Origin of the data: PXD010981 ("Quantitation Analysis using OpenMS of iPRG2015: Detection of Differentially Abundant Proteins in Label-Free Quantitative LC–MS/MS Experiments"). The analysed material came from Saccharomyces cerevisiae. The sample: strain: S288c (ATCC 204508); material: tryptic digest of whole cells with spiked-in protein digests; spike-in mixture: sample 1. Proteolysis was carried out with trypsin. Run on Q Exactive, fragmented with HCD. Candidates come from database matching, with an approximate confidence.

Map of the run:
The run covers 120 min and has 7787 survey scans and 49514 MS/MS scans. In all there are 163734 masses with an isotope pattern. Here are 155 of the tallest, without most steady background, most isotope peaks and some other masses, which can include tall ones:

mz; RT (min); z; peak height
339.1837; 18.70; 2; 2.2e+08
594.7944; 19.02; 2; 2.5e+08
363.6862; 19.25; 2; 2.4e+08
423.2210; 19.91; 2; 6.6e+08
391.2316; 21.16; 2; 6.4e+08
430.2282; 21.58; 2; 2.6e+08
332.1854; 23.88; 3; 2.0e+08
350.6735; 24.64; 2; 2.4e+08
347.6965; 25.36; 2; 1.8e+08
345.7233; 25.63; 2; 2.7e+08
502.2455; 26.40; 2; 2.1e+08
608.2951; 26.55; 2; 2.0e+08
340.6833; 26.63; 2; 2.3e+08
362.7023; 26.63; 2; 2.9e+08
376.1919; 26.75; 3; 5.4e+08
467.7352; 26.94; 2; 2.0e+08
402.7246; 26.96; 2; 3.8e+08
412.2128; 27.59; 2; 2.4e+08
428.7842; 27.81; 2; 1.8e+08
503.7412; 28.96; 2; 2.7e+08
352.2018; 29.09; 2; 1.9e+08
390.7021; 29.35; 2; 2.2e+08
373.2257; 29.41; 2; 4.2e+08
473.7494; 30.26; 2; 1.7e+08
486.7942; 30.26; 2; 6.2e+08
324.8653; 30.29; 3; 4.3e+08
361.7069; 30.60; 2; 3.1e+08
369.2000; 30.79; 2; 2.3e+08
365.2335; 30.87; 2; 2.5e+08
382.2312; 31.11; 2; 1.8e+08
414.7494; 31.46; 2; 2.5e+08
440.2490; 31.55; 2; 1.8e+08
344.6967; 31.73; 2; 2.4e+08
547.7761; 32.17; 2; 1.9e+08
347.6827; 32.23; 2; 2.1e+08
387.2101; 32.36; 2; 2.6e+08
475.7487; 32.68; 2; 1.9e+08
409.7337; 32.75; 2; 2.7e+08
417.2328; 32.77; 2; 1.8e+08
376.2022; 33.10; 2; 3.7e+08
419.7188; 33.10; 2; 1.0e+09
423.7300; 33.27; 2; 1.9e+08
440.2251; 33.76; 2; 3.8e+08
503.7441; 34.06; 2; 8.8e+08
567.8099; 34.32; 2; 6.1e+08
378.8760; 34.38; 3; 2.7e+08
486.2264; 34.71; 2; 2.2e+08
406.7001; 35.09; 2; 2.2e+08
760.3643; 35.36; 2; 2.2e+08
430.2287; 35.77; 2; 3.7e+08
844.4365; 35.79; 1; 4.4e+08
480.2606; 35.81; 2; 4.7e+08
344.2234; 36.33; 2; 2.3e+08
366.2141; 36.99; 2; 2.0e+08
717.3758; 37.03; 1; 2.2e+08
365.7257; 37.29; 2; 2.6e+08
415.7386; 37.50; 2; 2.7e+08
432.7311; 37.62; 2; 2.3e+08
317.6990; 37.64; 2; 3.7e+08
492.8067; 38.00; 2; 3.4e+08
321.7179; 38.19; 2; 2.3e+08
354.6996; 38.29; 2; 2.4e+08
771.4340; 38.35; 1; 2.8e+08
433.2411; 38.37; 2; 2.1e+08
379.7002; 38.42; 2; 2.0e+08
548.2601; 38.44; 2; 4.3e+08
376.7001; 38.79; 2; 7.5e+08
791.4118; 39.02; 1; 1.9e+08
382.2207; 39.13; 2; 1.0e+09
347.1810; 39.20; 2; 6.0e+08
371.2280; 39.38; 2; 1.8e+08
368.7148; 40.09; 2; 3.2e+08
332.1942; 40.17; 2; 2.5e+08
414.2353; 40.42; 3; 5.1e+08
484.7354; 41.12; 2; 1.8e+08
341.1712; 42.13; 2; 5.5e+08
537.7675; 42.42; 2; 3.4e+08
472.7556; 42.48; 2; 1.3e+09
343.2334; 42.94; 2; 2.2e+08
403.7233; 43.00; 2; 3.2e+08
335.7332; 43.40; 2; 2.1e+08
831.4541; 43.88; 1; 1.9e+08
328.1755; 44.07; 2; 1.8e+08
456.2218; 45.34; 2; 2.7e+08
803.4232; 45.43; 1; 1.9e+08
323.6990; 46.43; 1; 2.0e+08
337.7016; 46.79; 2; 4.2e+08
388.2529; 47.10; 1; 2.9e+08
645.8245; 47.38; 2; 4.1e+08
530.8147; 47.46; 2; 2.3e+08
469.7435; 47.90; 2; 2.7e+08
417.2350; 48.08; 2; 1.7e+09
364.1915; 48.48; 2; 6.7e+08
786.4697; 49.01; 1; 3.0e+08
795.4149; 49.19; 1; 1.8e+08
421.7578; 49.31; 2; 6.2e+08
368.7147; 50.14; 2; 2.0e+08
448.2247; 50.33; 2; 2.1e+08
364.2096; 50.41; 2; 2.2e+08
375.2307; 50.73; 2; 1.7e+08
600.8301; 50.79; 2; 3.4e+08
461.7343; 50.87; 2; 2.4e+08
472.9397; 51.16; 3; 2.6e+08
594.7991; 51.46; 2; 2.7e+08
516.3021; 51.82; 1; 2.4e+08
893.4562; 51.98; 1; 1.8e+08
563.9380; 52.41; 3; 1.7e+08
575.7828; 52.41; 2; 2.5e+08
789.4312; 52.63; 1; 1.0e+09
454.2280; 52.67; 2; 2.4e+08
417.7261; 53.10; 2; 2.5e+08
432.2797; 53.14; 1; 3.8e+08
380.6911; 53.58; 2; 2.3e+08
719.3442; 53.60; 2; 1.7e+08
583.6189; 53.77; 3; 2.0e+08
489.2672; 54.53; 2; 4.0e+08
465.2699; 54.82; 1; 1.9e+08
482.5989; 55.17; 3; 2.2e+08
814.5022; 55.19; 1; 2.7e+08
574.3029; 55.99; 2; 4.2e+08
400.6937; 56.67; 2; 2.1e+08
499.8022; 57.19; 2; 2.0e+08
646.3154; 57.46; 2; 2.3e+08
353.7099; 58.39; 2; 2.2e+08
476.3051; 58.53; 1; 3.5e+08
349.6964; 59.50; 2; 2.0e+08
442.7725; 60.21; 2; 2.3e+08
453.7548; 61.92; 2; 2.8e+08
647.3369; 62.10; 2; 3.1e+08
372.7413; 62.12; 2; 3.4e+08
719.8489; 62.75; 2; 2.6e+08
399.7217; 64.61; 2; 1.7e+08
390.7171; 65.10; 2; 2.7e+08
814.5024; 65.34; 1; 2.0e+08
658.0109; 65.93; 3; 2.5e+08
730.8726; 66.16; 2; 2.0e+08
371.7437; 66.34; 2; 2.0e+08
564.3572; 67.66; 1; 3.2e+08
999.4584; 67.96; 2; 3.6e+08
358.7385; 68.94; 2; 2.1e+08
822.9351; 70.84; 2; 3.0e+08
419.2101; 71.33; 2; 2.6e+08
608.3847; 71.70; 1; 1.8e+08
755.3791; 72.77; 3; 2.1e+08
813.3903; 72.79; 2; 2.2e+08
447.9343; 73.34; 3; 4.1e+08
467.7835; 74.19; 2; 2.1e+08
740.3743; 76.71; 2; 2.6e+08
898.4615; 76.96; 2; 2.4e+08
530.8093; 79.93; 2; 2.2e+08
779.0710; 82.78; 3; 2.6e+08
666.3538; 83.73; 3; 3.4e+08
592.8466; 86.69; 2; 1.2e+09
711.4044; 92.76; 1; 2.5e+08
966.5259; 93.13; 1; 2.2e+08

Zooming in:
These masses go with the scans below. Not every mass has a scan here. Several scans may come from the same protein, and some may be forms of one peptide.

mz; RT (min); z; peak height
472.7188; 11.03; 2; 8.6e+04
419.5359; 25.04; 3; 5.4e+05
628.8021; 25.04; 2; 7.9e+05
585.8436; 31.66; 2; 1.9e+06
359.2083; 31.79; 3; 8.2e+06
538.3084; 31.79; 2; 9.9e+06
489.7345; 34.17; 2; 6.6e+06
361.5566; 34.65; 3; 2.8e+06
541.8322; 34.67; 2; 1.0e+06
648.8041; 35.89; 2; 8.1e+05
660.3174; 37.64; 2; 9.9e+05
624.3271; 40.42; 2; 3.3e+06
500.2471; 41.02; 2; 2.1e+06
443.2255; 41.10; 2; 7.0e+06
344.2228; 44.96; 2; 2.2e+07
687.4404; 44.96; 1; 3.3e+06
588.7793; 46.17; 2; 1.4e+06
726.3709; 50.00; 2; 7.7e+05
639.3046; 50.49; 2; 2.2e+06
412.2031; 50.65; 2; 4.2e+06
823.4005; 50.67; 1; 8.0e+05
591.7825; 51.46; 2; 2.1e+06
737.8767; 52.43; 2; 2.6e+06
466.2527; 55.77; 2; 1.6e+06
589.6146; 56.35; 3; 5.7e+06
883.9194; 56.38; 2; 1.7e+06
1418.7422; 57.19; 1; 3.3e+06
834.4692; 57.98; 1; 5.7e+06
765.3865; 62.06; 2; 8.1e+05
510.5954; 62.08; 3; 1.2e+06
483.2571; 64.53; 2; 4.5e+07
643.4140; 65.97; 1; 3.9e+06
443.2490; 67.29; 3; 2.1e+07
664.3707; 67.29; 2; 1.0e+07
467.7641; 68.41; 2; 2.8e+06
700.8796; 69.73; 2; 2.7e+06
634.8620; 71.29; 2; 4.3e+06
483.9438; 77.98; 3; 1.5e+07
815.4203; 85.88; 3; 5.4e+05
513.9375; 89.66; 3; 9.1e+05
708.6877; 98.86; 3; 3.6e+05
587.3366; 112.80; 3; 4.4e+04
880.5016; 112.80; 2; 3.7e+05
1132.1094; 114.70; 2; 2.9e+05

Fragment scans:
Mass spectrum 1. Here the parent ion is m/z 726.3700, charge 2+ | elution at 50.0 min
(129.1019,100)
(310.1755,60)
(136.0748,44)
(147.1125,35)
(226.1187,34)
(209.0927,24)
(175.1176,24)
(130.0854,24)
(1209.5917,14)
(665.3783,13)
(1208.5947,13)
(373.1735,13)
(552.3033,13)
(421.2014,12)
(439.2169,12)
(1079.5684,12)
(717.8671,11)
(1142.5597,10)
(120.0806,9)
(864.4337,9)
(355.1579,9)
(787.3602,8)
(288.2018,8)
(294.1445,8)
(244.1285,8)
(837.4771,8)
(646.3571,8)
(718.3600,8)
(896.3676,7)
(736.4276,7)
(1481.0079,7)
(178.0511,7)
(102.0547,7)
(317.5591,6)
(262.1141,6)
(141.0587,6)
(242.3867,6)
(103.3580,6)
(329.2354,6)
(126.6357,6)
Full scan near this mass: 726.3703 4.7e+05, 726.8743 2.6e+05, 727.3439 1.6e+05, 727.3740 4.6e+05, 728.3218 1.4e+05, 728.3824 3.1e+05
Match: DKENQTALLEYK (confidence 0.99)
Source protein: Intracellular protein transport protein USO1 (USO1, P25386)
Ion assignments: Imm-E (102.0547) | y1-H2O (129.1019) | y1-NH3 (130.0854) | Imm-Y (136.0748) | y1 (147.1125) | b2-H2O (226.1187) | b2 (244.1285) | y2 (310.1755) | b3-H2O (355.1579) | b3 (373.1735) | y3-H2O (421.2014) | y3 (439.2169) | y4 (552.3033) | y5 (665.3783) | p-NH3++ (717.8671) | y6 (736.4276) | b7 (787.3602) | y7 (837.4771) | y9 (1079.5684) | b10 (1142.5597) | y10 (1208.5947) | y10 M+1 (1209.5917)

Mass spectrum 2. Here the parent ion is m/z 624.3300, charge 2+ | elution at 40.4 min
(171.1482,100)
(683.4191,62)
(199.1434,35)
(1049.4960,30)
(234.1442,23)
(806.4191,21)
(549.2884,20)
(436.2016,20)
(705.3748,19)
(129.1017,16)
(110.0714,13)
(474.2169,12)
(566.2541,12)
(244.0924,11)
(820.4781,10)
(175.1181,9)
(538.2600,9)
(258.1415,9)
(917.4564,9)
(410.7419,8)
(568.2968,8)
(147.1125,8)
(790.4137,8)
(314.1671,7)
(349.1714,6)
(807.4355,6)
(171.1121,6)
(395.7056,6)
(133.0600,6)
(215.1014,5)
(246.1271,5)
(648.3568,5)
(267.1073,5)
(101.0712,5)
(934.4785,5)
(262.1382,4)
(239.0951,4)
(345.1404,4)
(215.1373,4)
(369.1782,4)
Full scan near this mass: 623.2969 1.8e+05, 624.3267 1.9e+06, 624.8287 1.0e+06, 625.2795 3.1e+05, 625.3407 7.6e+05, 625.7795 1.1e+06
Match: VVDQTGVLSDSK (confidence 0.90)
Source protein: Ubiquitin carboxyl-terminal hydrolase 2 (UBP2, Q01476)
Ion assignments: Imm-Q (101.0712) | y1-H2O (129.1017) | y1 (147.1125) | a2 (171.1482) | b2 (199.1434) | int VD (215.1014) | y2 (234.1442) | int DQ (244.0924) | int TGV (258.1415) | b3 (314.1671) | int DQT (345.1404) | y3 (349.1714) | y4 (436.2016) | y5 (549.2884) | y6 (648.3568) | y7 (705.3748) | y8 (806.4191) | y9-NH3 (917.4564) | y9 (934.4785) | y10 (1049.4960)

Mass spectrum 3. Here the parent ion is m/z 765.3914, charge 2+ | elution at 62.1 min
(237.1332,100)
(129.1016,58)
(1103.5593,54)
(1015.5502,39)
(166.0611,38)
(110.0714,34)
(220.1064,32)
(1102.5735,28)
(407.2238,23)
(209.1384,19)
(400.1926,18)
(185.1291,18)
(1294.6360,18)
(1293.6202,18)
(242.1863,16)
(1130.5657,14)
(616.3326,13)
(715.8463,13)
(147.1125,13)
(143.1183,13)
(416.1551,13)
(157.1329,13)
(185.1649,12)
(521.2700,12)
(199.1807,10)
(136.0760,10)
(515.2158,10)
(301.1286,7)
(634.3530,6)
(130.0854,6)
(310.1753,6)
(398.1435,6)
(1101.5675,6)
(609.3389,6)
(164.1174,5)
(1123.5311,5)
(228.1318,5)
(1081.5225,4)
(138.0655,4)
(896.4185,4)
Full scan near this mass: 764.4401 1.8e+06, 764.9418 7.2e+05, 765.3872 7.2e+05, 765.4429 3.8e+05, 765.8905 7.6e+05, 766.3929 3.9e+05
Match: VHYDPNGILNPYK (confidence 0.99)
Source protein: D-2-hydroxyglutarate--pyruvate transhydrogenase DLD2 (DLD2, P46681)
Ion assignments: Imm-H (110.0714) | y1-H2O (129.1016) | y1-NH3 (130.0854) | Imm-Y (136.0760) | y1 (147.1125) | a2 (209.1384) | int LN (228.1318) | b2 (237.1332) | int HY (301.1286) | y2 (310.1753) | b3 (400.1926) | y3 (407.2238) | int HYD (416.1551) | b4 (515.2158) | y4 (521.2700) | y5 (634.3530) | y12++ (715.8463) | b8 (896.4185) | y9 (1015.5502) | b10 (1123.5311) | y10 (1130.5657) | y11 (1293.6202)

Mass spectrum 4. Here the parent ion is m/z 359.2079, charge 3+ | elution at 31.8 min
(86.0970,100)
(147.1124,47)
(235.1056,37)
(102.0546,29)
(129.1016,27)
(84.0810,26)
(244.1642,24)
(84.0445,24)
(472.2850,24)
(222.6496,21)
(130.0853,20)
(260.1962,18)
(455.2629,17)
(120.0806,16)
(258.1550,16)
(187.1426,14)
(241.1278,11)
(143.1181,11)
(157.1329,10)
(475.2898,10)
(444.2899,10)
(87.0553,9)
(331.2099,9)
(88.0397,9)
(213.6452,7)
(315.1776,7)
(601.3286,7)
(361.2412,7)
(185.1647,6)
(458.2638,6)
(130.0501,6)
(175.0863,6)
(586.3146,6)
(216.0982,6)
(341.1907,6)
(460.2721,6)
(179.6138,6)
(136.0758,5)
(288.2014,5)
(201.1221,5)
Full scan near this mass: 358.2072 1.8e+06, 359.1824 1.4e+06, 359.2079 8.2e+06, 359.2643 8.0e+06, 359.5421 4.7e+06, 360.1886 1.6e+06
Match: TRTLENTLK (confidence 0.99)
Source protein: Small ribosomal subunit protein uS5 (RPS2, P25443)
Ion assignments: Imm-E-H2O (84.0445) | Imm-K-NH3 (84.0810) | Imm-L/I (86.0970) | Imm-N (87.0553) | Imm-E (102.0546) | y1-H2O (129.1016) | y1-NH3 (130.0853) | y1 (147.1124) | int NT (216.0982) | b2-NH3 (241.1278) | b2 (258.1550) | y2 (260.1962) | a3 (331.2099) | b3-H2O (341.1907) | y3 (361.2412) | a4 (444.2899) | b4-NH3 (455.2629) | y4-NH3 (458.2638) | b4 (472.2850) | y4 (475.2898) | y5-H2O (586.3146) | b5 (601.3286)

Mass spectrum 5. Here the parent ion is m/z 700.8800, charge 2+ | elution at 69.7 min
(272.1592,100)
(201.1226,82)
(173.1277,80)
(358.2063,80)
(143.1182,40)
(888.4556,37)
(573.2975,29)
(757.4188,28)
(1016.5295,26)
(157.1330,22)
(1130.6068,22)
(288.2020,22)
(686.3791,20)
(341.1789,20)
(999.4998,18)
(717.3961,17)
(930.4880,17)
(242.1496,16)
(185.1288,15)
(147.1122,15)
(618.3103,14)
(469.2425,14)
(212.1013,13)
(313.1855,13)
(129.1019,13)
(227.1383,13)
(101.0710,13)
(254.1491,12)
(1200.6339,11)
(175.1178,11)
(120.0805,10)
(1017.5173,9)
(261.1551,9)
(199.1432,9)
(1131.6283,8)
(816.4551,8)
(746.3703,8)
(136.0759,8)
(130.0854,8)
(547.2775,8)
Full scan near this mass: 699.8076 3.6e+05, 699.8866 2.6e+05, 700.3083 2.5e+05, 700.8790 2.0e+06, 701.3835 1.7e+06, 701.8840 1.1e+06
Match: SIAIQMALSQPNK (confidence 0.99)
Source protein: ATPase GET3 (GET3, Q12154)
Ion assignments: Imm-Q (101.0710) | y1-H2O (129.1019) | y1-NH3 (130.0854) | y1 (147.1122) | int IA-CO (157.1330) | a2 (173.1277) | int IA (185.1288) | b2 (201.1226) | int PN (212.1013) | int IQ (242.1496) | b3-H2O (254.1491) | y2 (261.1551) | b3 (272.1592) | int AIQ (313.1855) | y3-NH3 (341.1789) | y3 (358.2063) | y4-NH3 (469.2425) | y5 (573.2975) | y6 (686.3791) | y7 (757.4188) | y8 (888.4556) | y9-NH3 (999.4998) | y11 (1200.6339)

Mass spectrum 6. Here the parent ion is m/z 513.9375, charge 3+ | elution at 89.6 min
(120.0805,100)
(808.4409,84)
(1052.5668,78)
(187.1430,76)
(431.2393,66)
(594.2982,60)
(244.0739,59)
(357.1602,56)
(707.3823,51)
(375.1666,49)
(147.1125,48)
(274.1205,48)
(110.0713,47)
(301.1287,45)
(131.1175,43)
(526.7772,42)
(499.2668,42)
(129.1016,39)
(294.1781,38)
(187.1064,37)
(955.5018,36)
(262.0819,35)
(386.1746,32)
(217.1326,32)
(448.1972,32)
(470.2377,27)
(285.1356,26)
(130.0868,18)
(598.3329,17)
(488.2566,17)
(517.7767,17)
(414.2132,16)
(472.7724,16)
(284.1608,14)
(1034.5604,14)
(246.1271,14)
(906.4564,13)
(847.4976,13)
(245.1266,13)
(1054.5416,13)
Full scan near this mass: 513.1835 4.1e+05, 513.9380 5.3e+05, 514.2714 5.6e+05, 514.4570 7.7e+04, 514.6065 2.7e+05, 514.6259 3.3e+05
Match: IC(+57.02)TLPFTLYHFK (confidence 0.99)
Source protein: Pre-mRNA-splicing factor SLT11 (ECM2, P38241)
Ion assignments: Imm-H (110.0713) | Imm-F (120.0805) | y1-H2O (129.1016) | y1-NH3 (130.0868) | y1 (147.1125) | int PF-CO (217.1326) | int PF (245.1266) | a2 (246.1271) | b2 (274.1205) | int HF (285.1356) | y2 (294.1781) | int YH (301.1287) | b3-H2O (357.1602) | b3 (375.1666) | y3-NH3 (414.2132) | y3 (431.2393) | int YHF (448.1972) | b4-H2O (470.2377) | b4 (488.2566) | y8-H2O++ (517.7767) | y8++ (526.7772) | y4 (594.2982) | y5 (707.3823) | y6 (808.4409) | y7 (955.5018) | y8-H2O (1034.5604) | y8 (1052.5668)

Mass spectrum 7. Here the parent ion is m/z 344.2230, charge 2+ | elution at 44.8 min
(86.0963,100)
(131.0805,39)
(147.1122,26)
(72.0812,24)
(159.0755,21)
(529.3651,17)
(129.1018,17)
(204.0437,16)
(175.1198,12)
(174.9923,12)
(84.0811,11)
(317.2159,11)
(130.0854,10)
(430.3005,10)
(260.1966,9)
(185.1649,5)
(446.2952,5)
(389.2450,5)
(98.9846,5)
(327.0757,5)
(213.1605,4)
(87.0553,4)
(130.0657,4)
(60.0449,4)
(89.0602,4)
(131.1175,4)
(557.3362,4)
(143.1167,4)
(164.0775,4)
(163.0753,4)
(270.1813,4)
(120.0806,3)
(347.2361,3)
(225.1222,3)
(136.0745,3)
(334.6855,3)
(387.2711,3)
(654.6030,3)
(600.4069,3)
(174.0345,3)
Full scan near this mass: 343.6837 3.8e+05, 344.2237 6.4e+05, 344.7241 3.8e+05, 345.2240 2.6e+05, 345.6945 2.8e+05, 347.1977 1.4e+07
Match: SAVLGLK (confidence 0.99)
Source protein: Intracellular protein transport protein USO1 (USO1, P25386)
Ion assignments: a1 (60.0449) | Imm-V (72.0812) | Imm-K-NH3 (84.0811) | Imm-L/I (86.0963) | y1-H2O (129.1018) | y1-NH3 (130.0854) | a2 (131.0805) | y1 (147.1122) | b2 (159.0755) | int VL-CO (185.1649) | int VL (213.1605) | y2 (260.1966) | int VLG (270.1813) | y3 (317.2159) | y4 (430.3005) | y5 (529.3651) | y6 (600.4069)

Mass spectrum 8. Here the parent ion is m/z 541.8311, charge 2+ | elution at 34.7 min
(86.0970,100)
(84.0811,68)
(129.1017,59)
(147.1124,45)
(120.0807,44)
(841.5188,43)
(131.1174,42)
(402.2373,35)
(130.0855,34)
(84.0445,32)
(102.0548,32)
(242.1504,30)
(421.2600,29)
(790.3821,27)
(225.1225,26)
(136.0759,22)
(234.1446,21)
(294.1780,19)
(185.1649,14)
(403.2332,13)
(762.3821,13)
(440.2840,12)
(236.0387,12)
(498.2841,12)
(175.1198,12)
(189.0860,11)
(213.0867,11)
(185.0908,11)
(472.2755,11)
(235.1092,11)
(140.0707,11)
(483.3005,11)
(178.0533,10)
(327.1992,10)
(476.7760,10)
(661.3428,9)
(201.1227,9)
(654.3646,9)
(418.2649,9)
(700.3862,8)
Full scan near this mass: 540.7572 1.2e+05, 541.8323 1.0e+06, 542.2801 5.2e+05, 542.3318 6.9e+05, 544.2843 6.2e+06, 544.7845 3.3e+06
Match: LQPTKIPSAK (confidence 0.90)
Source protein: C-4 methylsterol oxidase ERG25 (ERG25, P53045)
Ion assignments: Imm-Q-NH3 (84.0445) | Imm-K-NH3 (84.0811) | Imm-L/I (86.0970) | y1-H2O (129.1017) | y1-NH3 (130.0855) | y1 (147.1124) | y2-NH3 (201.1227) | b2-NH3 (225.1225) | b2 (242.1504) | y4 (402.2373) | y8++ (421.2600) | int PTKI (440.2840) | y9-NH3++ (476.7760) | y5-NH3 (498.2841) | y8 (841.5188)

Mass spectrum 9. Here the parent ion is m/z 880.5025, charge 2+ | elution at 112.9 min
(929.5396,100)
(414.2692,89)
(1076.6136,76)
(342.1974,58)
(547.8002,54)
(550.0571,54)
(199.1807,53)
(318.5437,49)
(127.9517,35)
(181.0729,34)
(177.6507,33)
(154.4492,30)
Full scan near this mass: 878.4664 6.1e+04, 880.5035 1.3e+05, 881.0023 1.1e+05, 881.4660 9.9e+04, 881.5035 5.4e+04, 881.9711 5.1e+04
Match: LIDLTQFPAFVTPLGK (confidence 0.90)
Source protein: Pyruvate decarboxylase isozyme 3 (PDC6, P26263)
Ion assignments: a2 (199.1807) | b3 (342.1974) | y4 (414.2692) | y9 (929.5396) | y10 (1076.6136)

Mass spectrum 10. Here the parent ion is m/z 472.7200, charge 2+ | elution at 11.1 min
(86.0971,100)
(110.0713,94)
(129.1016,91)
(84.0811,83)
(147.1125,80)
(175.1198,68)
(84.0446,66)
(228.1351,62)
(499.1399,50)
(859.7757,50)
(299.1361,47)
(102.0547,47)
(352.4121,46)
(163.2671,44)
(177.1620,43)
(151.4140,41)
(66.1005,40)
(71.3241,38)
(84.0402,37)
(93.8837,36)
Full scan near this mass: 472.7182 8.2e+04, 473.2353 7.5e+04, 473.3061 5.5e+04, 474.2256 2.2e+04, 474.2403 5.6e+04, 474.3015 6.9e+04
Match: no peptide assigned

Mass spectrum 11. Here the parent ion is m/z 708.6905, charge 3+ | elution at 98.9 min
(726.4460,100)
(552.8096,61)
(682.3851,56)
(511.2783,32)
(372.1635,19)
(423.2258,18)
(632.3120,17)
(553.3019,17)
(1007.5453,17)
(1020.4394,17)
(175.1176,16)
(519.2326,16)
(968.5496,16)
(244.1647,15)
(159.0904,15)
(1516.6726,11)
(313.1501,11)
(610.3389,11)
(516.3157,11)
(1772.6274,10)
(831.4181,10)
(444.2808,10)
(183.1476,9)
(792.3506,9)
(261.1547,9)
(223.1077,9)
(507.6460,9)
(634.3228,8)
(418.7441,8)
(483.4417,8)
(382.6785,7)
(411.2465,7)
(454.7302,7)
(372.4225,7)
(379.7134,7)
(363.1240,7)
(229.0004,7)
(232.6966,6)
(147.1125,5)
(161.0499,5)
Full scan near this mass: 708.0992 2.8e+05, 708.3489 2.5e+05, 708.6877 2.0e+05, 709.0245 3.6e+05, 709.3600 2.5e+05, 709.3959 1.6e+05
Match: SFHFLC(+57.02)LDPPIDPNNLPK (confidence 0.99)
Source protein: Transcriptional regulatory protein RCO1 (RCO1, Q04779)
Ion assignments: y1 (147.1125) | y2 (244.1647) | b3 (372.1635) | b4 (519.2326) | y10++ (552.8096) | b5 (632.3120) | y6 (682.3851) | b6 (792.3506) | y9 (1007.5453)

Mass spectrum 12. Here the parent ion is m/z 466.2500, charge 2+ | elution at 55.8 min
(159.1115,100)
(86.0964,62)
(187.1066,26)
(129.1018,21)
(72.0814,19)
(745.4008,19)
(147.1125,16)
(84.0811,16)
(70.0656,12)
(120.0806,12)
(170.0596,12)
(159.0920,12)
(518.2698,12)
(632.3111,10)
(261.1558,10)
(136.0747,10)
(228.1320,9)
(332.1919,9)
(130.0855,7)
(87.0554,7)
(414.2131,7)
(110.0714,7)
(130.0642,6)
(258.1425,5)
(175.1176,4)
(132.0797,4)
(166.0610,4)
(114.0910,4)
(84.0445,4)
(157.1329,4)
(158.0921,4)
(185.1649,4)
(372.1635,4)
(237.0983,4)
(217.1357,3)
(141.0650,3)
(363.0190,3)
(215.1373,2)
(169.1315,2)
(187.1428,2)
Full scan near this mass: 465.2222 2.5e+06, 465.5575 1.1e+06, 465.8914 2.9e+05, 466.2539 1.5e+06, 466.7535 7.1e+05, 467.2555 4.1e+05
Match: SVLNWANK (confidence 0.90)
Source protein: Protein SMY2 (SMY2, P32909)
Ion assignments: Imm-V (72.0814) | Imm-K-NH3 (84.0811) | Imm-L/I (86.0964) | Imm-N (87.0554) | y1-H2O (129.1018) | y1-NH3 (130.0855) | y1 (147.1125) | Imm-W (159.0920) | a2 (159.1115) | b2 (187.1066) | int LN (228.1320) | y2 (261.1558) | y3 (332.1919) | int NWA (372.1635) | int LNW (414.2131) | y4 (518.2698) | y5 (632.3111) | y6 (745.4008)

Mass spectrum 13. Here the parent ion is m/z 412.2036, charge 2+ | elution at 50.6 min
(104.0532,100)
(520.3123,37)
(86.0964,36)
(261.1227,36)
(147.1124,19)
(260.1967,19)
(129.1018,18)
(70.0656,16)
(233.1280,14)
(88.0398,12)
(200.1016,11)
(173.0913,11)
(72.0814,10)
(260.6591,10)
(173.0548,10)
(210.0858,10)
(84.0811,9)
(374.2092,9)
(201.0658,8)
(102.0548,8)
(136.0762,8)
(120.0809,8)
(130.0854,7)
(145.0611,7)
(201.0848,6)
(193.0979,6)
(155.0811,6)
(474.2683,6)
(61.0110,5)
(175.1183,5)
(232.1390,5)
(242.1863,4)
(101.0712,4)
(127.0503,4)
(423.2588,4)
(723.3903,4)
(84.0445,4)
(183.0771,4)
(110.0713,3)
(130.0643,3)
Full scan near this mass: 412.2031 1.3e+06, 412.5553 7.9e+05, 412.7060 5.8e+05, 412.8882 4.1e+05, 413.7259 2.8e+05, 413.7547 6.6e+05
Match: DGMPYIK (confidence 0.99)
Source protein: 3-keto-steroid reductase ERG27 (ERG27, Q12452)
Ion assignments: Imm-P (70.0656) | Imm-K-NH3 (84.0811) | Imm-L/I (86.0964) | a1 (88.0398) | Imm-M (104.0532) | y1-H2O (129.1018) | y1-NH3 (130.0854) | Imm-Y (136.0762) | a2 (145.0611) | y1 (147.1124) | b2 (173.0548) | int PY-CO (233.1280) | y2-H2O (242.1863) | y2 (260.1967) | y4++ (260.6591) | int PY (261.1227) | int PYI (374.2092) | y3 (423.2588) | y4 (520.3123)

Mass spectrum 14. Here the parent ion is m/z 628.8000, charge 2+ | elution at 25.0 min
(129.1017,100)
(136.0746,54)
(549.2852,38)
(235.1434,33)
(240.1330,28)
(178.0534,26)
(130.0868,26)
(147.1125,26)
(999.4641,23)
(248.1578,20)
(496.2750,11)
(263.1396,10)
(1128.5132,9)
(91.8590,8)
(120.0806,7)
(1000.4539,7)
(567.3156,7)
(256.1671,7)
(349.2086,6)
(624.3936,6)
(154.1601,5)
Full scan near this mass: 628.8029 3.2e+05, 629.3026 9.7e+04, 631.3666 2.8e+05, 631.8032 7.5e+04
Match: KETTDDAFTTK (confidence 0.99)
Source protein: Ubiquitin carboxyl-terminal hydrolase 2 (UBP2, Q01476)
Ion assignments: Imm-F (120.0806) | y1-H2O (129.1017) | y1-NH3 (130.0868) | y1 (147.1125) | b2-H2O (240.1330) | y2 (248.1578) | y3 (349.2086) | y4 (496.2750) | y5 (567.3156) | y9 (999.4641) | y10 (1128.5132)

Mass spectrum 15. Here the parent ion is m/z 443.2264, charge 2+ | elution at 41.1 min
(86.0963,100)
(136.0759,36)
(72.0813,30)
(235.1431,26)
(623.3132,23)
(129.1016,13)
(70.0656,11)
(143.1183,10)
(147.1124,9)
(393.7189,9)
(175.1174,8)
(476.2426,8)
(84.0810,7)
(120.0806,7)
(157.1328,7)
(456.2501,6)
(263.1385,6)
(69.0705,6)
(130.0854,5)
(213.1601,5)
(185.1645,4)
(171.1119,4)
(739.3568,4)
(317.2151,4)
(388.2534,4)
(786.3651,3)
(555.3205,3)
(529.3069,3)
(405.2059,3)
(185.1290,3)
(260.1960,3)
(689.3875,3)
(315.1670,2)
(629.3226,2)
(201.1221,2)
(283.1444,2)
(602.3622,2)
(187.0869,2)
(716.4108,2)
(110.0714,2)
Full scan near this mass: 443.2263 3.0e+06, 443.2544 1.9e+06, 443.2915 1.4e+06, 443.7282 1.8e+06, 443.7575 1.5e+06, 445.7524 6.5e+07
Match: VYFATER (confidence 0.99)
Source protein: Vacuolar transporter chaperone complex subunit 4 (VTC4, P47075)
Ion assignments: Imm-V (72.0813) | Imm-F (120.0806) | Imm-Y (136.0759) | y1 (175.1174) | a2 (235.1431) | b2 (263.1385) | y3 (405.2059) | y4 (476.2426) | y5 (623.3132) | y6 (786.3651)

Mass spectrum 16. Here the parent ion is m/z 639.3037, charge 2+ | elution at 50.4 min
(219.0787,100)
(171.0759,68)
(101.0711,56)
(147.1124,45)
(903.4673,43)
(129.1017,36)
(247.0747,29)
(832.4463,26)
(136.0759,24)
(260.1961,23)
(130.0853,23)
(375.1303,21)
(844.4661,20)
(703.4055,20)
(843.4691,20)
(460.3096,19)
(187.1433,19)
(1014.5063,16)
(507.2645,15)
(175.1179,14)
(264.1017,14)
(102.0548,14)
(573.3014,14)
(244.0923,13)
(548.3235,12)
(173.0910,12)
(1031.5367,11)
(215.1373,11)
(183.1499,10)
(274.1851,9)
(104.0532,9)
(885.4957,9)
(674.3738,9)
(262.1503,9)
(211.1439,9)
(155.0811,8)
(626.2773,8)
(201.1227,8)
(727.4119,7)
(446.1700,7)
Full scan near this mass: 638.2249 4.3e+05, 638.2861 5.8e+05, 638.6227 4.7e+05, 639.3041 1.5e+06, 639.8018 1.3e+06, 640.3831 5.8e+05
Match: DMQAENESLIK (confidence 0.99)
Source protein: Intracellular protein transport protein USO1 (USO1, P25386)
Ion assignments: Imm-Q (101.0711) | Imm-E (102.0548) | Imm-M (104.0532) | y1-H2O (129.1017) | y1-NH3 (130.0853) | y1 (147.1124) | int SL (201.1227) | a2 (219.0787) | int EN (244.0923) | b2 (247.0747) | y2 (260.1961) | b3 (375.1303) | b4 (446.1700) | y4 (460.3096) | y9-H2O++ (507.2645) | y6 (703.4055) | y7 (832.4463) | y8 (903.4673) | y9-NH3 (1014.5063) | y9 (1031.5367)

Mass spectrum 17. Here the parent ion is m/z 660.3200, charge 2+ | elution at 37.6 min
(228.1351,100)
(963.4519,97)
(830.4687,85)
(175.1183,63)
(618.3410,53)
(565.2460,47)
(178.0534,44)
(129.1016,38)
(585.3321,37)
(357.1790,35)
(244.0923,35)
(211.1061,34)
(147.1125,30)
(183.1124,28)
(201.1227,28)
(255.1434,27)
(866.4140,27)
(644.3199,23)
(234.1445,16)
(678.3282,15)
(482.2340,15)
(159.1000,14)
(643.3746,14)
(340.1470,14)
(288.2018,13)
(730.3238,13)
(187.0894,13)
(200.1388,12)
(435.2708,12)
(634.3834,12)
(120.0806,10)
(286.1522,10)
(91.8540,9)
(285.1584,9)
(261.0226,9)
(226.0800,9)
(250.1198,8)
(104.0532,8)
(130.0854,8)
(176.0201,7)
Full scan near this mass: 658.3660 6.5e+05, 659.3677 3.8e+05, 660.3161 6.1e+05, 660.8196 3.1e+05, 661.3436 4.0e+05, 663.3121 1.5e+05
Match: LNEPSTISEDSK (confidence 0.99)
Source protein: Transcriptional regulatory protein RCO1 (RCO1, Q04779)
Ion assignments: y1-H2O (129.1016) | y1-NH3 (130.0854) | y1 (147.1125) | int IS-H2O (183.1124) | a2 (200.1388) | int IS (201.1227) | b2-NH3 (211.1061) | int NE-H2O (226.0800) | b2 (228.1351) | y2 (234.1445) | int NE (244.0923) | b3-NH3 (340.1470) | b3 (357.1790) | y9++ (482.2340) | y5 (565.2460) | y6 (678.3282) | y8 (866.4140) | y9 (963.4519)

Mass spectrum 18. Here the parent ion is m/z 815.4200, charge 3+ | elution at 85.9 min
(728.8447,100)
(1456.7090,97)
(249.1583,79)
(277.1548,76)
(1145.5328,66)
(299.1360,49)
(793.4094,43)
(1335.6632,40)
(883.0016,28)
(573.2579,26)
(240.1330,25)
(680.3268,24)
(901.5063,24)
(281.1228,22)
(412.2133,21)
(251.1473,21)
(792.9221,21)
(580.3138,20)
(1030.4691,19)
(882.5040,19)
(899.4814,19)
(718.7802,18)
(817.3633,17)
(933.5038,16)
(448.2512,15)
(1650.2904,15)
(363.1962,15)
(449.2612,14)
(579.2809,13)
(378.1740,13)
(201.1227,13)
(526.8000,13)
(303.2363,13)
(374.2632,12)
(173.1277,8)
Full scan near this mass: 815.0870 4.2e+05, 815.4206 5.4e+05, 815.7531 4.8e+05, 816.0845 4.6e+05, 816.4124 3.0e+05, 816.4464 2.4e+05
Match: unidentified

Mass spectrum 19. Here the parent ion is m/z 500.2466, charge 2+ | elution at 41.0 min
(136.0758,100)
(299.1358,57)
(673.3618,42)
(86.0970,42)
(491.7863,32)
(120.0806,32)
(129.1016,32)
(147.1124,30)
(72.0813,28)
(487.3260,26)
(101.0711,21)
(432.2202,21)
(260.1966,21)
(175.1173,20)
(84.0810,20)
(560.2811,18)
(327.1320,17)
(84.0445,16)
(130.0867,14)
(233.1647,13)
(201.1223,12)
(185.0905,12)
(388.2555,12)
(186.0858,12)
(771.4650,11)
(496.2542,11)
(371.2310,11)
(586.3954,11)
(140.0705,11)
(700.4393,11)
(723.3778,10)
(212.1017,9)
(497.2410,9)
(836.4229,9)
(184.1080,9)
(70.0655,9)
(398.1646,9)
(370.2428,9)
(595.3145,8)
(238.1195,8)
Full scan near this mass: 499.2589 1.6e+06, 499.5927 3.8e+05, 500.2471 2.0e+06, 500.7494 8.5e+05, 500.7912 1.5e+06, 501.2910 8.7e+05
Match: YYLQAADR (confidence 0.99)
Source protein: GPI transamidase component GPI16 (GPI16, P38875)
Ion assignments: Imm-Q-NH3 (84.0445) | Imm-L/I (86.0970) | Imm-Q (101.0711) | Imm-Y (136.0758) | y1 (175.1173) | a2 (299.1358) | b2 (327.1320) | y4 (432.2202) | y5 (560.2811) | y6 (673.3618) | y7 (836.4229)

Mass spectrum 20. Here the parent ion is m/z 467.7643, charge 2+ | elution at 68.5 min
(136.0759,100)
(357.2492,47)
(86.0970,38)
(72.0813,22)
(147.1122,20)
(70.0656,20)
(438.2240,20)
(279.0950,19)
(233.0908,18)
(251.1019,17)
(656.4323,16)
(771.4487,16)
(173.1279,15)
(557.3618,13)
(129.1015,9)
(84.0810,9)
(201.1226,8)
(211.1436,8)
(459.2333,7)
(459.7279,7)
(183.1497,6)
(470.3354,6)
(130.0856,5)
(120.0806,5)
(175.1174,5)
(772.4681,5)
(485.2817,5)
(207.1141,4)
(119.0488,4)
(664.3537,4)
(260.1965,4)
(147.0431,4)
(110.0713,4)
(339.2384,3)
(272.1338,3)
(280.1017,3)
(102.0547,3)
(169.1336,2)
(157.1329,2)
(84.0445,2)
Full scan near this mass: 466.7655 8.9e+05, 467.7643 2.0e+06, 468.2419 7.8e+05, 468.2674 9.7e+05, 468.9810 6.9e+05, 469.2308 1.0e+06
Match: YDVSLPLK (confidence 0.99)
Source protein: D-2-hydroxyglutarate--pyruvate transhydrogenase DLD2 (DLD2, P46681)
Ion assignments: Imm-P (70.0656) | Imm-V (72.0813) | Imm-K-NH3 (84.0810) | Imm-L/I (86.0970) | y1-H2O (129.1015) | y1-NH3 (130.0856) | Imm-Y (136.0759) | y1 (147.1122) | int SL-CO (173.1279) | int LP-CO (183.1497) | int SL (201.1226) | int LP (211.1436) | a2 (251.1019) | y2 (260.1965) | b2 (279.0950) | y3-H2O (339.2384) | y3 (357.2492) | y4 (470.3354) | y5 (557.3618) | y6 (656.4323) | y7 (771.4487)

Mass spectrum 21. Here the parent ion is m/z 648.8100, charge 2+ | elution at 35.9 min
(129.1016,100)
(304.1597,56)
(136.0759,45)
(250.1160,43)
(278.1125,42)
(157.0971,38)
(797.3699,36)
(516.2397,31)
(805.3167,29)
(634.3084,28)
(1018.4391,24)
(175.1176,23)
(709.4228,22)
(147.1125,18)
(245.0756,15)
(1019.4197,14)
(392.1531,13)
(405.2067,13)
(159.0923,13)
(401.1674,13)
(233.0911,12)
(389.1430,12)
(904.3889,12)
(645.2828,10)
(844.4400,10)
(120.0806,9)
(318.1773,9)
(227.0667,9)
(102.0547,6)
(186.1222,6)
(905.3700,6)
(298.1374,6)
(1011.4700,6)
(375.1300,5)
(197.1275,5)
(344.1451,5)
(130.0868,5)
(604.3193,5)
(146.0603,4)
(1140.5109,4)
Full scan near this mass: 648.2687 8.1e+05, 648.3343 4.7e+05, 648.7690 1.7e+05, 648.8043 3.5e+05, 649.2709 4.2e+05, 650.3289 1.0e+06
Match: GVEDVYTQSNGK (confidence 0.99)
Source protein: Small ribosomal subunit protein uS5 (RPS2, P25443)
Ion assignments: Imm-E (102.0547) | a2 (129.1016) | y1-NH3 (130.0868) | Imm-Y (136.0759) | y1 (147.1125) | b2 (157.0971) | y2-H2O (186.1222) | int ED-H2O (227.0667) | int ED (245.0756) | y3 (318.1773) | int VED (344.1451) | b4 (401.1674) | y4 (405.2067) | y5-NH3 (516.2397) | y6 (634.3084) | b6-H2O (645.2828) | y7 (797.3699) | y9 (1011.4700) | y10 (1140.5109)

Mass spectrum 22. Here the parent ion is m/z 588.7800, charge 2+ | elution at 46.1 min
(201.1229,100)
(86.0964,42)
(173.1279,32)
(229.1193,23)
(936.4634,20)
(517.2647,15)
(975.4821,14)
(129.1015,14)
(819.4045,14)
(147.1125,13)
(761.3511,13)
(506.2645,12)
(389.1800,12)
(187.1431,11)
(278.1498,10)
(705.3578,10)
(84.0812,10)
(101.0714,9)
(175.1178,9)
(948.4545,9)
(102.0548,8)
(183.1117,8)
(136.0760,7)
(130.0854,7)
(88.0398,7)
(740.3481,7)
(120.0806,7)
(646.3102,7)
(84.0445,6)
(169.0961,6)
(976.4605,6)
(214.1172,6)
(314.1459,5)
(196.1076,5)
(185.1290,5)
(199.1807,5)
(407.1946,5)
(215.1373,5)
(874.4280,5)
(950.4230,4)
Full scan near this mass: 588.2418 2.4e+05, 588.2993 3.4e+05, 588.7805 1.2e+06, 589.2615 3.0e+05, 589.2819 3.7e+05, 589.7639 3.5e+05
Match: DLENAQVEMK (confidence 0.99)
Source protein: Structural maintenance of chromosomes protein 1 (SMC1, P32908)
Ion assignments: Imm-E-H2O (84.0445) | Imm-K-NH3 (84.0812) | Imm-L/I (86.0964) | a1 (88.0398) | Imm-Q (101.0714) | Imm-E (102.0548) | y1-H2O (129.1015) | y1-NH3 (130.0854) | y1 (147.1125) | a2 (201.1229) | b2 (229.1193) | y2 (278.1498) | int NAQ (314.1459) | y3-H2O (389.1800) | y3 (407.1946) | y4 (506.2645) | y6 (705.3578) | y7 (819.4045) | y8 (948.4545)

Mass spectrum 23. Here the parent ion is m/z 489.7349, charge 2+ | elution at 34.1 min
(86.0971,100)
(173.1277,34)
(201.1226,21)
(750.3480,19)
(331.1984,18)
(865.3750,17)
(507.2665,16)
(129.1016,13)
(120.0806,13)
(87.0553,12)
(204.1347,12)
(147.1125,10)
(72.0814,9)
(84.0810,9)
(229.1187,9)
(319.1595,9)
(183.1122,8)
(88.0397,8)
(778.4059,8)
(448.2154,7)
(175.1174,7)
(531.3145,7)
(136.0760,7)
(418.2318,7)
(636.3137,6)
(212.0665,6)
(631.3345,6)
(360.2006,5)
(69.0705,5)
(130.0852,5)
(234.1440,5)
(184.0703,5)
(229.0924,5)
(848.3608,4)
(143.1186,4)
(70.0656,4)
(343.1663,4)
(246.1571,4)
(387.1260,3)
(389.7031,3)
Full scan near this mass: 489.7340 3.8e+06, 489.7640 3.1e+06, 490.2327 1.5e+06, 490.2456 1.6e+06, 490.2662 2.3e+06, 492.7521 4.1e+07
Match: IDNEFNAR (confidence 0.99)
Source protein: Importin subunit beta-1 (KAP95, Q06142)
Ion assignments: Imm-L/I (86.0971) | Imm-N (87.0553) | Imm-D (88.0397) | Imm-F (120.0806) | y1 (175.1174) | a2 (201.1226) | b2 (229.1187) | y2 (246.1571) | b3 (343.1663) | y3 (360.2006) | y4 (507.2665) | y5 (636.3137) | y6 (750.3480) | y7-NH3 (848.3608) | y7 (865.3750)

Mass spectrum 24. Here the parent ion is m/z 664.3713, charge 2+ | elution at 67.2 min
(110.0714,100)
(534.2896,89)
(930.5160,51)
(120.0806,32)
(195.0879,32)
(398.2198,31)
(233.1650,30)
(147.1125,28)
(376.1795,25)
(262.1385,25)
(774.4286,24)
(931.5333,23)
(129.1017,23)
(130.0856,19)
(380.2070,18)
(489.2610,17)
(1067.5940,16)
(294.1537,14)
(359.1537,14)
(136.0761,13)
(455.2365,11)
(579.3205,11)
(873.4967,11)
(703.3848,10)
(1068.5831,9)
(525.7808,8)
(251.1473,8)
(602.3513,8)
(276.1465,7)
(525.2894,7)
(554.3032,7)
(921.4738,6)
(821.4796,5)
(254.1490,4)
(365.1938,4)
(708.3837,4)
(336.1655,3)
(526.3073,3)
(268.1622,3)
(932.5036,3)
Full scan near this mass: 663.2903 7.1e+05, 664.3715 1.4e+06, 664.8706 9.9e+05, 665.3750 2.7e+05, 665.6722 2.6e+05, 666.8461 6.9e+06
Match: FIHGVATLLNDK (confidence 0.99)
Source protein: Vacuolar transporter chaperone complex subunit 4 (VTC4, P47075)
Ion assignments: Imm-H (110.0714) | Imm-F (120.0806) | y1-H2O (129.1017) | y1-NH3 (130.0856) | y1 (147.1125) | int HG (195.0879) | a2 (233.1650) | int IH (251.1473) | y2 (262.1385) | int HGV (294.1537) | y3-NH3 (359.1537) | y3 (376.1795) | b3-H2O (380.2070) | b3 (398.2198) | b4 (455.2365) | y4 (489.2610) | b10-NH3++ (525.2894) | y10-NH3++ (525.7808) | a5 (526.3073) | y10++ (534.2896) | b5 (554.3032) | y5 (602.3513) | y6 (703.3848) | b7-H2O (708.3837) | y7 (774.4286) | y8 (873.4967) | y9 (930.5160) | y10 (1067.5940)

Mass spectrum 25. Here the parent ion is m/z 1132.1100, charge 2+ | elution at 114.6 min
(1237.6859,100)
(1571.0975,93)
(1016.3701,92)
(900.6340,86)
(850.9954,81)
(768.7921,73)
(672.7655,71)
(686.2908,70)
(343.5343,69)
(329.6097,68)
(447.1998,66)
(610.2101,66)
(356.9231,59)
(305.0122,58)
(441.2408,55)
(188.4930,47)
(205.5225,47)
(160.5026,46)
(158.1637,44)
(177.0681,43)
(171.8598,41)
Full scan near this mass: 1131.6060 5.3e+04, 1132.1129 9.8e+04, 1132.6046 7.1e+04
Match: unknown

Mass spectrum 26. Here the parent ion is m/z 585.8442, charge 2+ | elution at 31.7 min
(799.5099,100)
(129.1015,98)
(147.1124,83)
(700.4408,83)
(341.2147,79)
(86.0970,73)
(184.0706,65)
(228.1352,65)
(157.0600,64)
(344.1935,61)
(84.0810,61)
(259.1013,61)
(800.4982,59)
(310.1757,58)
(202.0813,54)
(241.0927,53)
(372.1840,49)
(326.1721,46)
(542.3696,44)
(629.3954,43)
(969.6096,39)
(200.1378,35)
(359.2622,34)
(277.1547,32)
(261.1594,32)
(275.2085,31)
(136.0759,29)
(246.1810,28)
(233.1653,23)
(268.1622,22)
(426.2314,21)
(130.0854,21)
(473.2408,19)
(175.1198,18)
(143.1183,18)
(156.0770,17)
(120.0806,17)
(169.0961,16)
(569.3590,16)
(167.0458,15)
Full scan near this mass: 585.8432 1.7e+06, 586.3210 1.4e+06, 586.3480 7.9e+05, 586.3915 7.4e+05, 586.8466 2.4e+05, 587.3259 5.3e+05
Match: (+57.02)-GSGIVASPAVKK (confidence 0.75) or anything else (confidence 0.25)
Source protein: Small ribosomal subunit protein uS5 (RPS2, P25443), if the peptide is right
Ion assignments: Imm-K-NH3 (84.0810) | Imm-L/I (86.0970) | y1-H2O (129.1015) | y1-NH3 (130.0854) | y1 (147.1124) | int PA (169.0961) | b2-H2O (184.0706) | b2 (202.0813) | b3-H2O (241.0927) | b3 (259.1013) | y2 (275.2085) | a4 (344.1935) | b4 (372.1840) | y5 (542.3696) | y6 (629.3954) | y7 (700.4408) | y8 (799.5099) | y10 (969.6096)

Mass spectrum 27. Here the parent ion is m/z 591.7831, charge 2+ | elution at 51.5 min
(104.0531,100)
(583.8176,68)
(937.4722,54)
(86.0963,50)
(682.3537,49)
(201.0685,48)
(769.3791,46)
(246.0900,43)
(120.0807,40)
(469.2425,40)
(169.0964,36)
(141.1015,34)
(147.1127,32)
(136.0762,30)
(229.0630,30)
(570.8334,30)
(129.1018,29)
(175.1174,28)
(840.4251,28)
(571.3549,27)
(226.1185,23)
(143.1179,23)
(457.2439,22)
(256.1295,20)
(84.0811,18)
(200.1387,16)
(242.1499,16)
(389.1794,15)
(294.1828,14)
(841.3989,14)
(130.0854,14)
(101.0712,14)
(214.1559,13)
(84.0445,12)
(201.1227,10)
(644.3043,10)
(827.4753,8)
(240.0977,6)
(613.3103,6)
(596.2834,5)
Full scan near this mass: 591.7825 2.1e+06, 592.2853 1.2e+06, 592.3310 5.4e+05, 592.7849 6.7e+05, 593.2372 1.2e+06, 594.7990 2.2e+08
Match: MNPASPQYFK (confidence 0.99)
Source protein: E3 ubiquitin-protein ligase HEL2 (HEL2, Q05580)
Ion assignments: Imm-Q-NH3 (84.0445) | Imm-K-NH3 (84.0811) | Imm-Q (101.0712) | Imm-M (104.0531) | Imm-F (120.0807) | y1-H2O (129.1018) | y1-NH3 (130.0854) | Imm-Y (136.0762) | int PA-CO (141.1015) | y1 (147.1127) | int PA (169.0964) | int PQ (226.1185) | b2-NH3 (229.0630) | b2 (246.0900) | int PAS (256.1295) | y2 (294.1828) | int PQY (389.1794) | y3 (457.2439) | y8++ (469.2425) | int PASPQY (644.3043) | y5 (682.3537) | y6 (769.3791) | y7 (840.4251) | y8 (937.4722)

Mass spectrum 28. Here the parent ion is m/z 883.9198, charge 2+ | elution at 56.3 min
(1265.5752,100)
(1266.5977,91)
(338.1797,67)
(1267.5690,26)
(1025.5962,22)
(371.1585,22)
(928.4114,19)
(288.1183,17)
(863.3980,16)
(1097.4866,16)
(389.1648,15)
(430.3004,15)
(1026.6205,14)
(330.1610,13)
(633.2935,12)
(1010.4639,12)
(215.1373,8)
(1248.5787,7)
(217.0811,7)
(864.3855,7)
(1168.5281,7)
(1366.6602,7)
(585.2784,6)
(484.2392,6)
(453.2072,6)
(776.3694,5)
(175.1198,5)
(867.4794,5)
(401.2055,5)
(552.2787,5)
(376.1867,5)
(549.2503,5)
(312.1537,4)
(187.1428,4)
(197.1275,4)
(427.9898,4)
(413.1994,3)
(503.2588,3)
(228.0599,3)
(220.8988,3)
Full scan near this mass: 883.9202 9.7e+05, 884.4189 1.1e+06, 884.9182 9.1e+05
Match: ITDATPASFSSHVDYR (confidence 0.99)
Source protein: Repressible alkaline phosphatase (PHO8, P11491)
Ion assignments: y1 (175.1198) | a2 (187.1428) | b2-H2O (197.1275) | b2 (215.1373) | int TD (217.0811) | int TDA (288.1183) | b3-H2O (312.1537) | b3 (330.1610) | y2 (338.1797) | int TDAT (389.1648) | b4 (401.2055) | y3 (453.2072) | b5-H2O (484.2392) | y9++ (549.2503) | y4 (552.2787) | y11++ (633.2935) | y6 (776.3694) | y7 (863.3980) | y8 (1010.4639) | y9 (1097.4866) | y10 (1168.5281) | y11-NH3 (1248.5787) | y11 (1265.5752) | y12 (1366.6602)

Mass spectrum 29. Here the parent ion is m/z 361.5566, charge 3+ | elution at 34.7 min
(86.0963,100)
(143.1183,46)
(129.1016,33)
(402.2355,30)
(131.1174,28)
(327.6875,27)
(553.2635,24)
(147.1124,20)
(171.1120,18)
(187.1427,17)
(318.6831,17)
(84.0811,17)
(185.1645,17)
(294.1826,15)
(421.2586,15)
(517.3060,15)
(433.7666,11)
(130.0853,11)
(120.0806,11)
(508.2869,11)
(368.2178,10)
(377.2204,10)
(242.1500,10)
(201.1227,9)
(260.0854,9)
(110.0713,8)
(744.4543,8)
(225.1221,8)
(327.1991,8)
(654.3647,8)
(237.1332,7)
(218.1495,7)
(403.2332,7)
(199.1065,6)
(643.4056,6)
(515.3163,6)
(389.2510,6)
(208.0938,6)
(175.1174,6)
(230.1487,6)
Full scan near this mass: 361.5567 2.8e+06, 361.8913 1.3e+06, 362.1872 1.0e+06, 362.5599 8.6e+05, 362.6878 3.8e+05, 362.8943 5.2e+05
The same neutral mass as scan 8, in a different charge state and at about the same time. Shared peaks include scan 8's b2, y1, y4 and y8++.
Match: LQPTKIPSAK (confidence 0.99)
Source protein: C-4 methylsterol oxidase ERG25 (ERG25, P53045)
Ion assignments: Imm-K-NH3 (84.0811) | Imm-L/I (86.0963) | y1-H2O (129.1016) | y1-NH3 (130.0853) | y1 (147.1124) | y2-NH3 (201.1227) | y2 (218.1495) | b2-NH3 (225.1221) | b2 (242.1500) | int PTK (327.1991) | y4 (402.2355) | y8++ (421.2586) | y5 (515.3163) | y6 (643.4056) | y7 (744.4543)

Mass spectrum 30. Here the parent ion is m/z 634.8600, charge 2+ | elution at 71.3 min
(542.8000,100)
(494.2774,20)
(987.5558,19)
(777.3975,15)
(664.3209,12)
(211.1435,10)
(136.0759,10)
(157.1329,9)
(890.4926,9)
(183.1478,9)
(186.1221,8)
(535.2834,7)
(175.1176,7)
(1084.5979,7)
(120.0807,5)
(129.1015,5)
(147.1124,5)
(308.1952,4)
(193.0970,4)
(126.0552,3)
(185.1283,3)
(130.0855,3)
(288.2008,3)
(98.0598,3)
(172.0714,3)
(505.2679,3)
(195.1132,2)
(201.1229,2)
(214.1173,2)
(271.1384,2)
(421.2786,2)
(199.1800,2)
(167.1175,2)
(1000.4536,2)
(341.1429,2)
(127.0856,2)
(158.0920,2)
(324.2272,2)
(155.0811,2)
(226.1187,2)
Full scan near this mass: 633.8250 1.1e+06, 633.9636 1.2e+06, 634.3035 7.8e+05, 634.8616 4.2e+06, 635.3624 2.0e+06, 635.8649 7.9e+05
Match: AIPPLLESTATR (confidence 0.99)
Source protein: GPI transamidase component GPI16 (GPI16, P38875)
Ion assignments: a2 (157.1329) | y1-NH3 (158.0920) | b2-H2O (167.1175) | y1 (175.1176) | int IP-CO (183.1478) | b2 (185.1283) | int PP (195.1132) | int IP (211.1435) | int IPP (308.1952) | int PLL (324.2272) | int IPPL (421.2786) | y9++ (494.2774) | y5 (535.2834) | y10++ (542.8000) | y6 (664.3209) | y7 (777.3975) | y8 (890.4926) | y9 (987.5558) | y10 (1084.5979)

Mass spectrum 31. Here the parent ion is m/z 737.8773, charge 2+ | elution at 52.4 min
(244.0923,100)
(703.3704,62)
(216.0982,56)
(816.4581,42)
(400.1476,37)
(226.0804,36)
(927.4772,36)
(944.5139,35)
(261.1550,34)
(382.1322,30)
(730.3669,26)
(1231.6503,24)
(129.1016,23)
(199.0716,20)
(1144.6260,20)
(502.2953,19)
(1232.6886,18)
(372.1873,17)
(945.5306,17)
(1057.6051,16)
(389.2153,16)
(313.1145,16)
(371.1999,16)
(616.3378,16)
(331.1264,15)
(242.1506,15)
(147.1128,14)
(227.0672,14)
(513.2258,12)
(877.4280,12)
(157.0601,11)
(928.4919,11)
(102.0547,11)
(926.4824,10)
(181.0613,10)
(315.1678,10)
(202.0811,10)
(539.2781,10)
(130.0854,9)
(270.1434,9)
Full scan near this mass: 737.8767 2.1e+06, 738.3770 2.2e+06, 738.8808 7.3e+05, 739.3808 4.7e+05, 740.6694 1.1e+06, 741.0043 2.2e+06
Match: NESSIQLSNLQNK (confidence 0.99)
Source protein: Intracellular protein transport protein USO1 (USO1, P25386)
Ion assignments: Imm-E (102.0547) | y1-H2O (129.1016) | y1-NH3 (130.0854) | y1 (147.1128) | int SN (202.0811) | a2 (216.0982) | b2-H2O (226.0804) | b2-NH3 (227.0672) | int IQ (242.1506) | b2 (244.0923) | y2 (261.1550) | b3-H2O (313.1145) | int LSN (315.1678) | b3 (331.1264) | y3-H2O (371.1999) | y3-NH3 (372.1873) | y3 (389.2153) | b4-H2O (400.1476) | y4 (502.2953) | b5-H2O (513.2258) | y5 (616.3378) | y6 (703.3704) | y7 (816.4581) | y8-NH3 (927.4772) | y8 (944.5139) | y9 (1057.6051) | y10 (1144.6260) | y11 (1231.6503)

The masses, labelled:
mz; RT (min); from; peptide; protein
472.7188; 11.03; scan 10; unknown; -
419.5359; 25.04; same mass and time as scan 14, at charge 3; KETTDDAFTTK; UBP2
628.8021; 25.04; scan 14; KETTDDAFTTK; UBP2
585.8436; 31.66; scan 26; (+57.02)-GSGIVASPAVKK (uncertain); RPS2, if the peptide is right
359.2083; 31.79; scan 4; TRTLENTLK; RPS2
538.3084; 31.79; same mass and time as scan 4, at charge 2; TRTLENTLK; RPS2
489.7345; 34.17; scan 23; IDNEFNAR; KAP95
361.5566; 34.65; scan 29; LQPTKIPSAK; ERG25
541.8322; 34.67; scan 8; LQPTKIPSAK; ERG25
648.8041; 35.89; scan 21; GVEDVYTQSNGK; RPS2
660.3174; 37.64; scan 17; LNEPSTISEDSK; RCO1
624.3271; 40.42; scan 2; VVDQTGVLSDSK; UBP2
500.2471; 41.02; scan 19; YYLQAADR; GPI16
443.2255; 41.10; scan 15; VYFATER; VTC4
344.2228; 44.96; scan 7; SAVLGLK; USO1
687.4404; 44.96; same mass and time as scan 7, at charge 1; SAVLGLK; USO1
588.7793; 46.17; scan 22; DLENAQVEMK; SMC1
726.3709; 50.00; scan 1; DKENQTALLEYK; USO1
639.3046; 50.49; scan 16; DMQAENESLIK; USO1
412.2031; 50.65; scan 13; DGMPYIK; ERG27
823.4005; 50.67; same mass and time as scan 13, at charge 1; DGMPYIK; ERG27
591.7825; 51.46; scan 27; MNPASPQYFK; HEL2
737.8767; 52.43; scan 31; NESSIQLSNLQNK; USO1
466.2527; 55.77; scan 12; SVLNWANK; SMY2
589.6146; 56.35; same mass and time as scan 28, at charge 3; ITDATPASFSSHVDYR; PHO8
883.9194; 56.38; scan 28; ITDATPASFSSHVDYR; PHO8
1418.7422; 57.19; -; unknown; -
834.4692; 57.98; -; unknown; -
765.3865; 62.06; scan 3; VHYDPNGILNPYK; DLD2
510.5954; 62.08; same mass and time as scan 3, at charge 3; VHYDPNGILNPYK; DLD2
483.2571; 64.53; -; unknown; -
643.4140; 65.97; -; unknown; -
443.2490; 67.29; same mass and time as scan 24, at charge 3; FIHGVATLLNDK; VTC4
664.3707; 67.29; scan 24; FIHGVATLLNDK; VTC4
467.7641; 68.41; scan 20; YDVSLPLK; DLD2
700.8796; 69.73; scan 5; SIAIQMALSQPNK; GET3
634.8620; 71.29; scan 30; AIPPLLESTATR; GPI16
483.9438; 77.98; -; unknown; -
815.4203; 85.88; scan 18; unknown; -
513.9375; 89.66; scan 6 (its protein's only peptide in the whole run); IC(+57.02)TLPFTLYHFK; ECM2 (rests on one peptide)
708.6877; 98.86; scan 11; SFHFLC(+57.02)LDPPIDPNNLPK; RCO1
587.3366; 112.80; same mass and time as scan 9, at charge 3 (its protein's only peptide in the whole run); LIDLTQFPAFVTPLGK; PDC6 (rests on one peptide)
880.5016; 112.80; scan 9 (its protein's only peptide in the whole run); LIDLTQFPAFVTPLGK; PDC6 (rests on one peptide)
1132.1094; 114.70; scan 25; unknown; -

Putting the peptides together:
- Scans 1, 7, 16 and 31: 4 peptides of Intracellular protein transport protein USO1 (USO1, P25386). These scans cover residues 38-44, 820-831, 973-983 and 990-1002 of its 1790 residues.
- Scans 2 and 14: 2 peptides of Ubiquitin carboxyl-terminal hydrolase 2 (UBP2, Q01476). These scans cover residues 849-871 of its 1272 residues.
- Scans 3 and 20: 2 peptides of D-2-hydroxyglutarate--pyruvate transhydrogenase DLD2 (DLD2, P46681). These scans cover residues 406-413 and 516-528 of its 530 residues.
- Scans 4 and 21: 2 peptides of Small ribosomal subunit protein uS5 (RPS2, P25443). These scans cover residues 192-212 of its 254 residues. Scan 26 may belong here too.
- Scans 11 and 17: 2 peptides of Transcriptional regulatory protein RCO1 (RCO1, Q04779). These scans cover residues 96-107 and 281-298 of its 684 residues.
- Scans 15 and 24: 2 peptides of Vacuolar transporter chaperone complex subunit 4 (VTC4, P47075). These scans cover residues 459-470 and 623-629 of its 721 residues.
- Scans 19 and 30: 2 peptides of GPI transamidase component GPI16 (GPI16, P38875). These scans cover residues 84-95 and 462-469 of its 610 residues.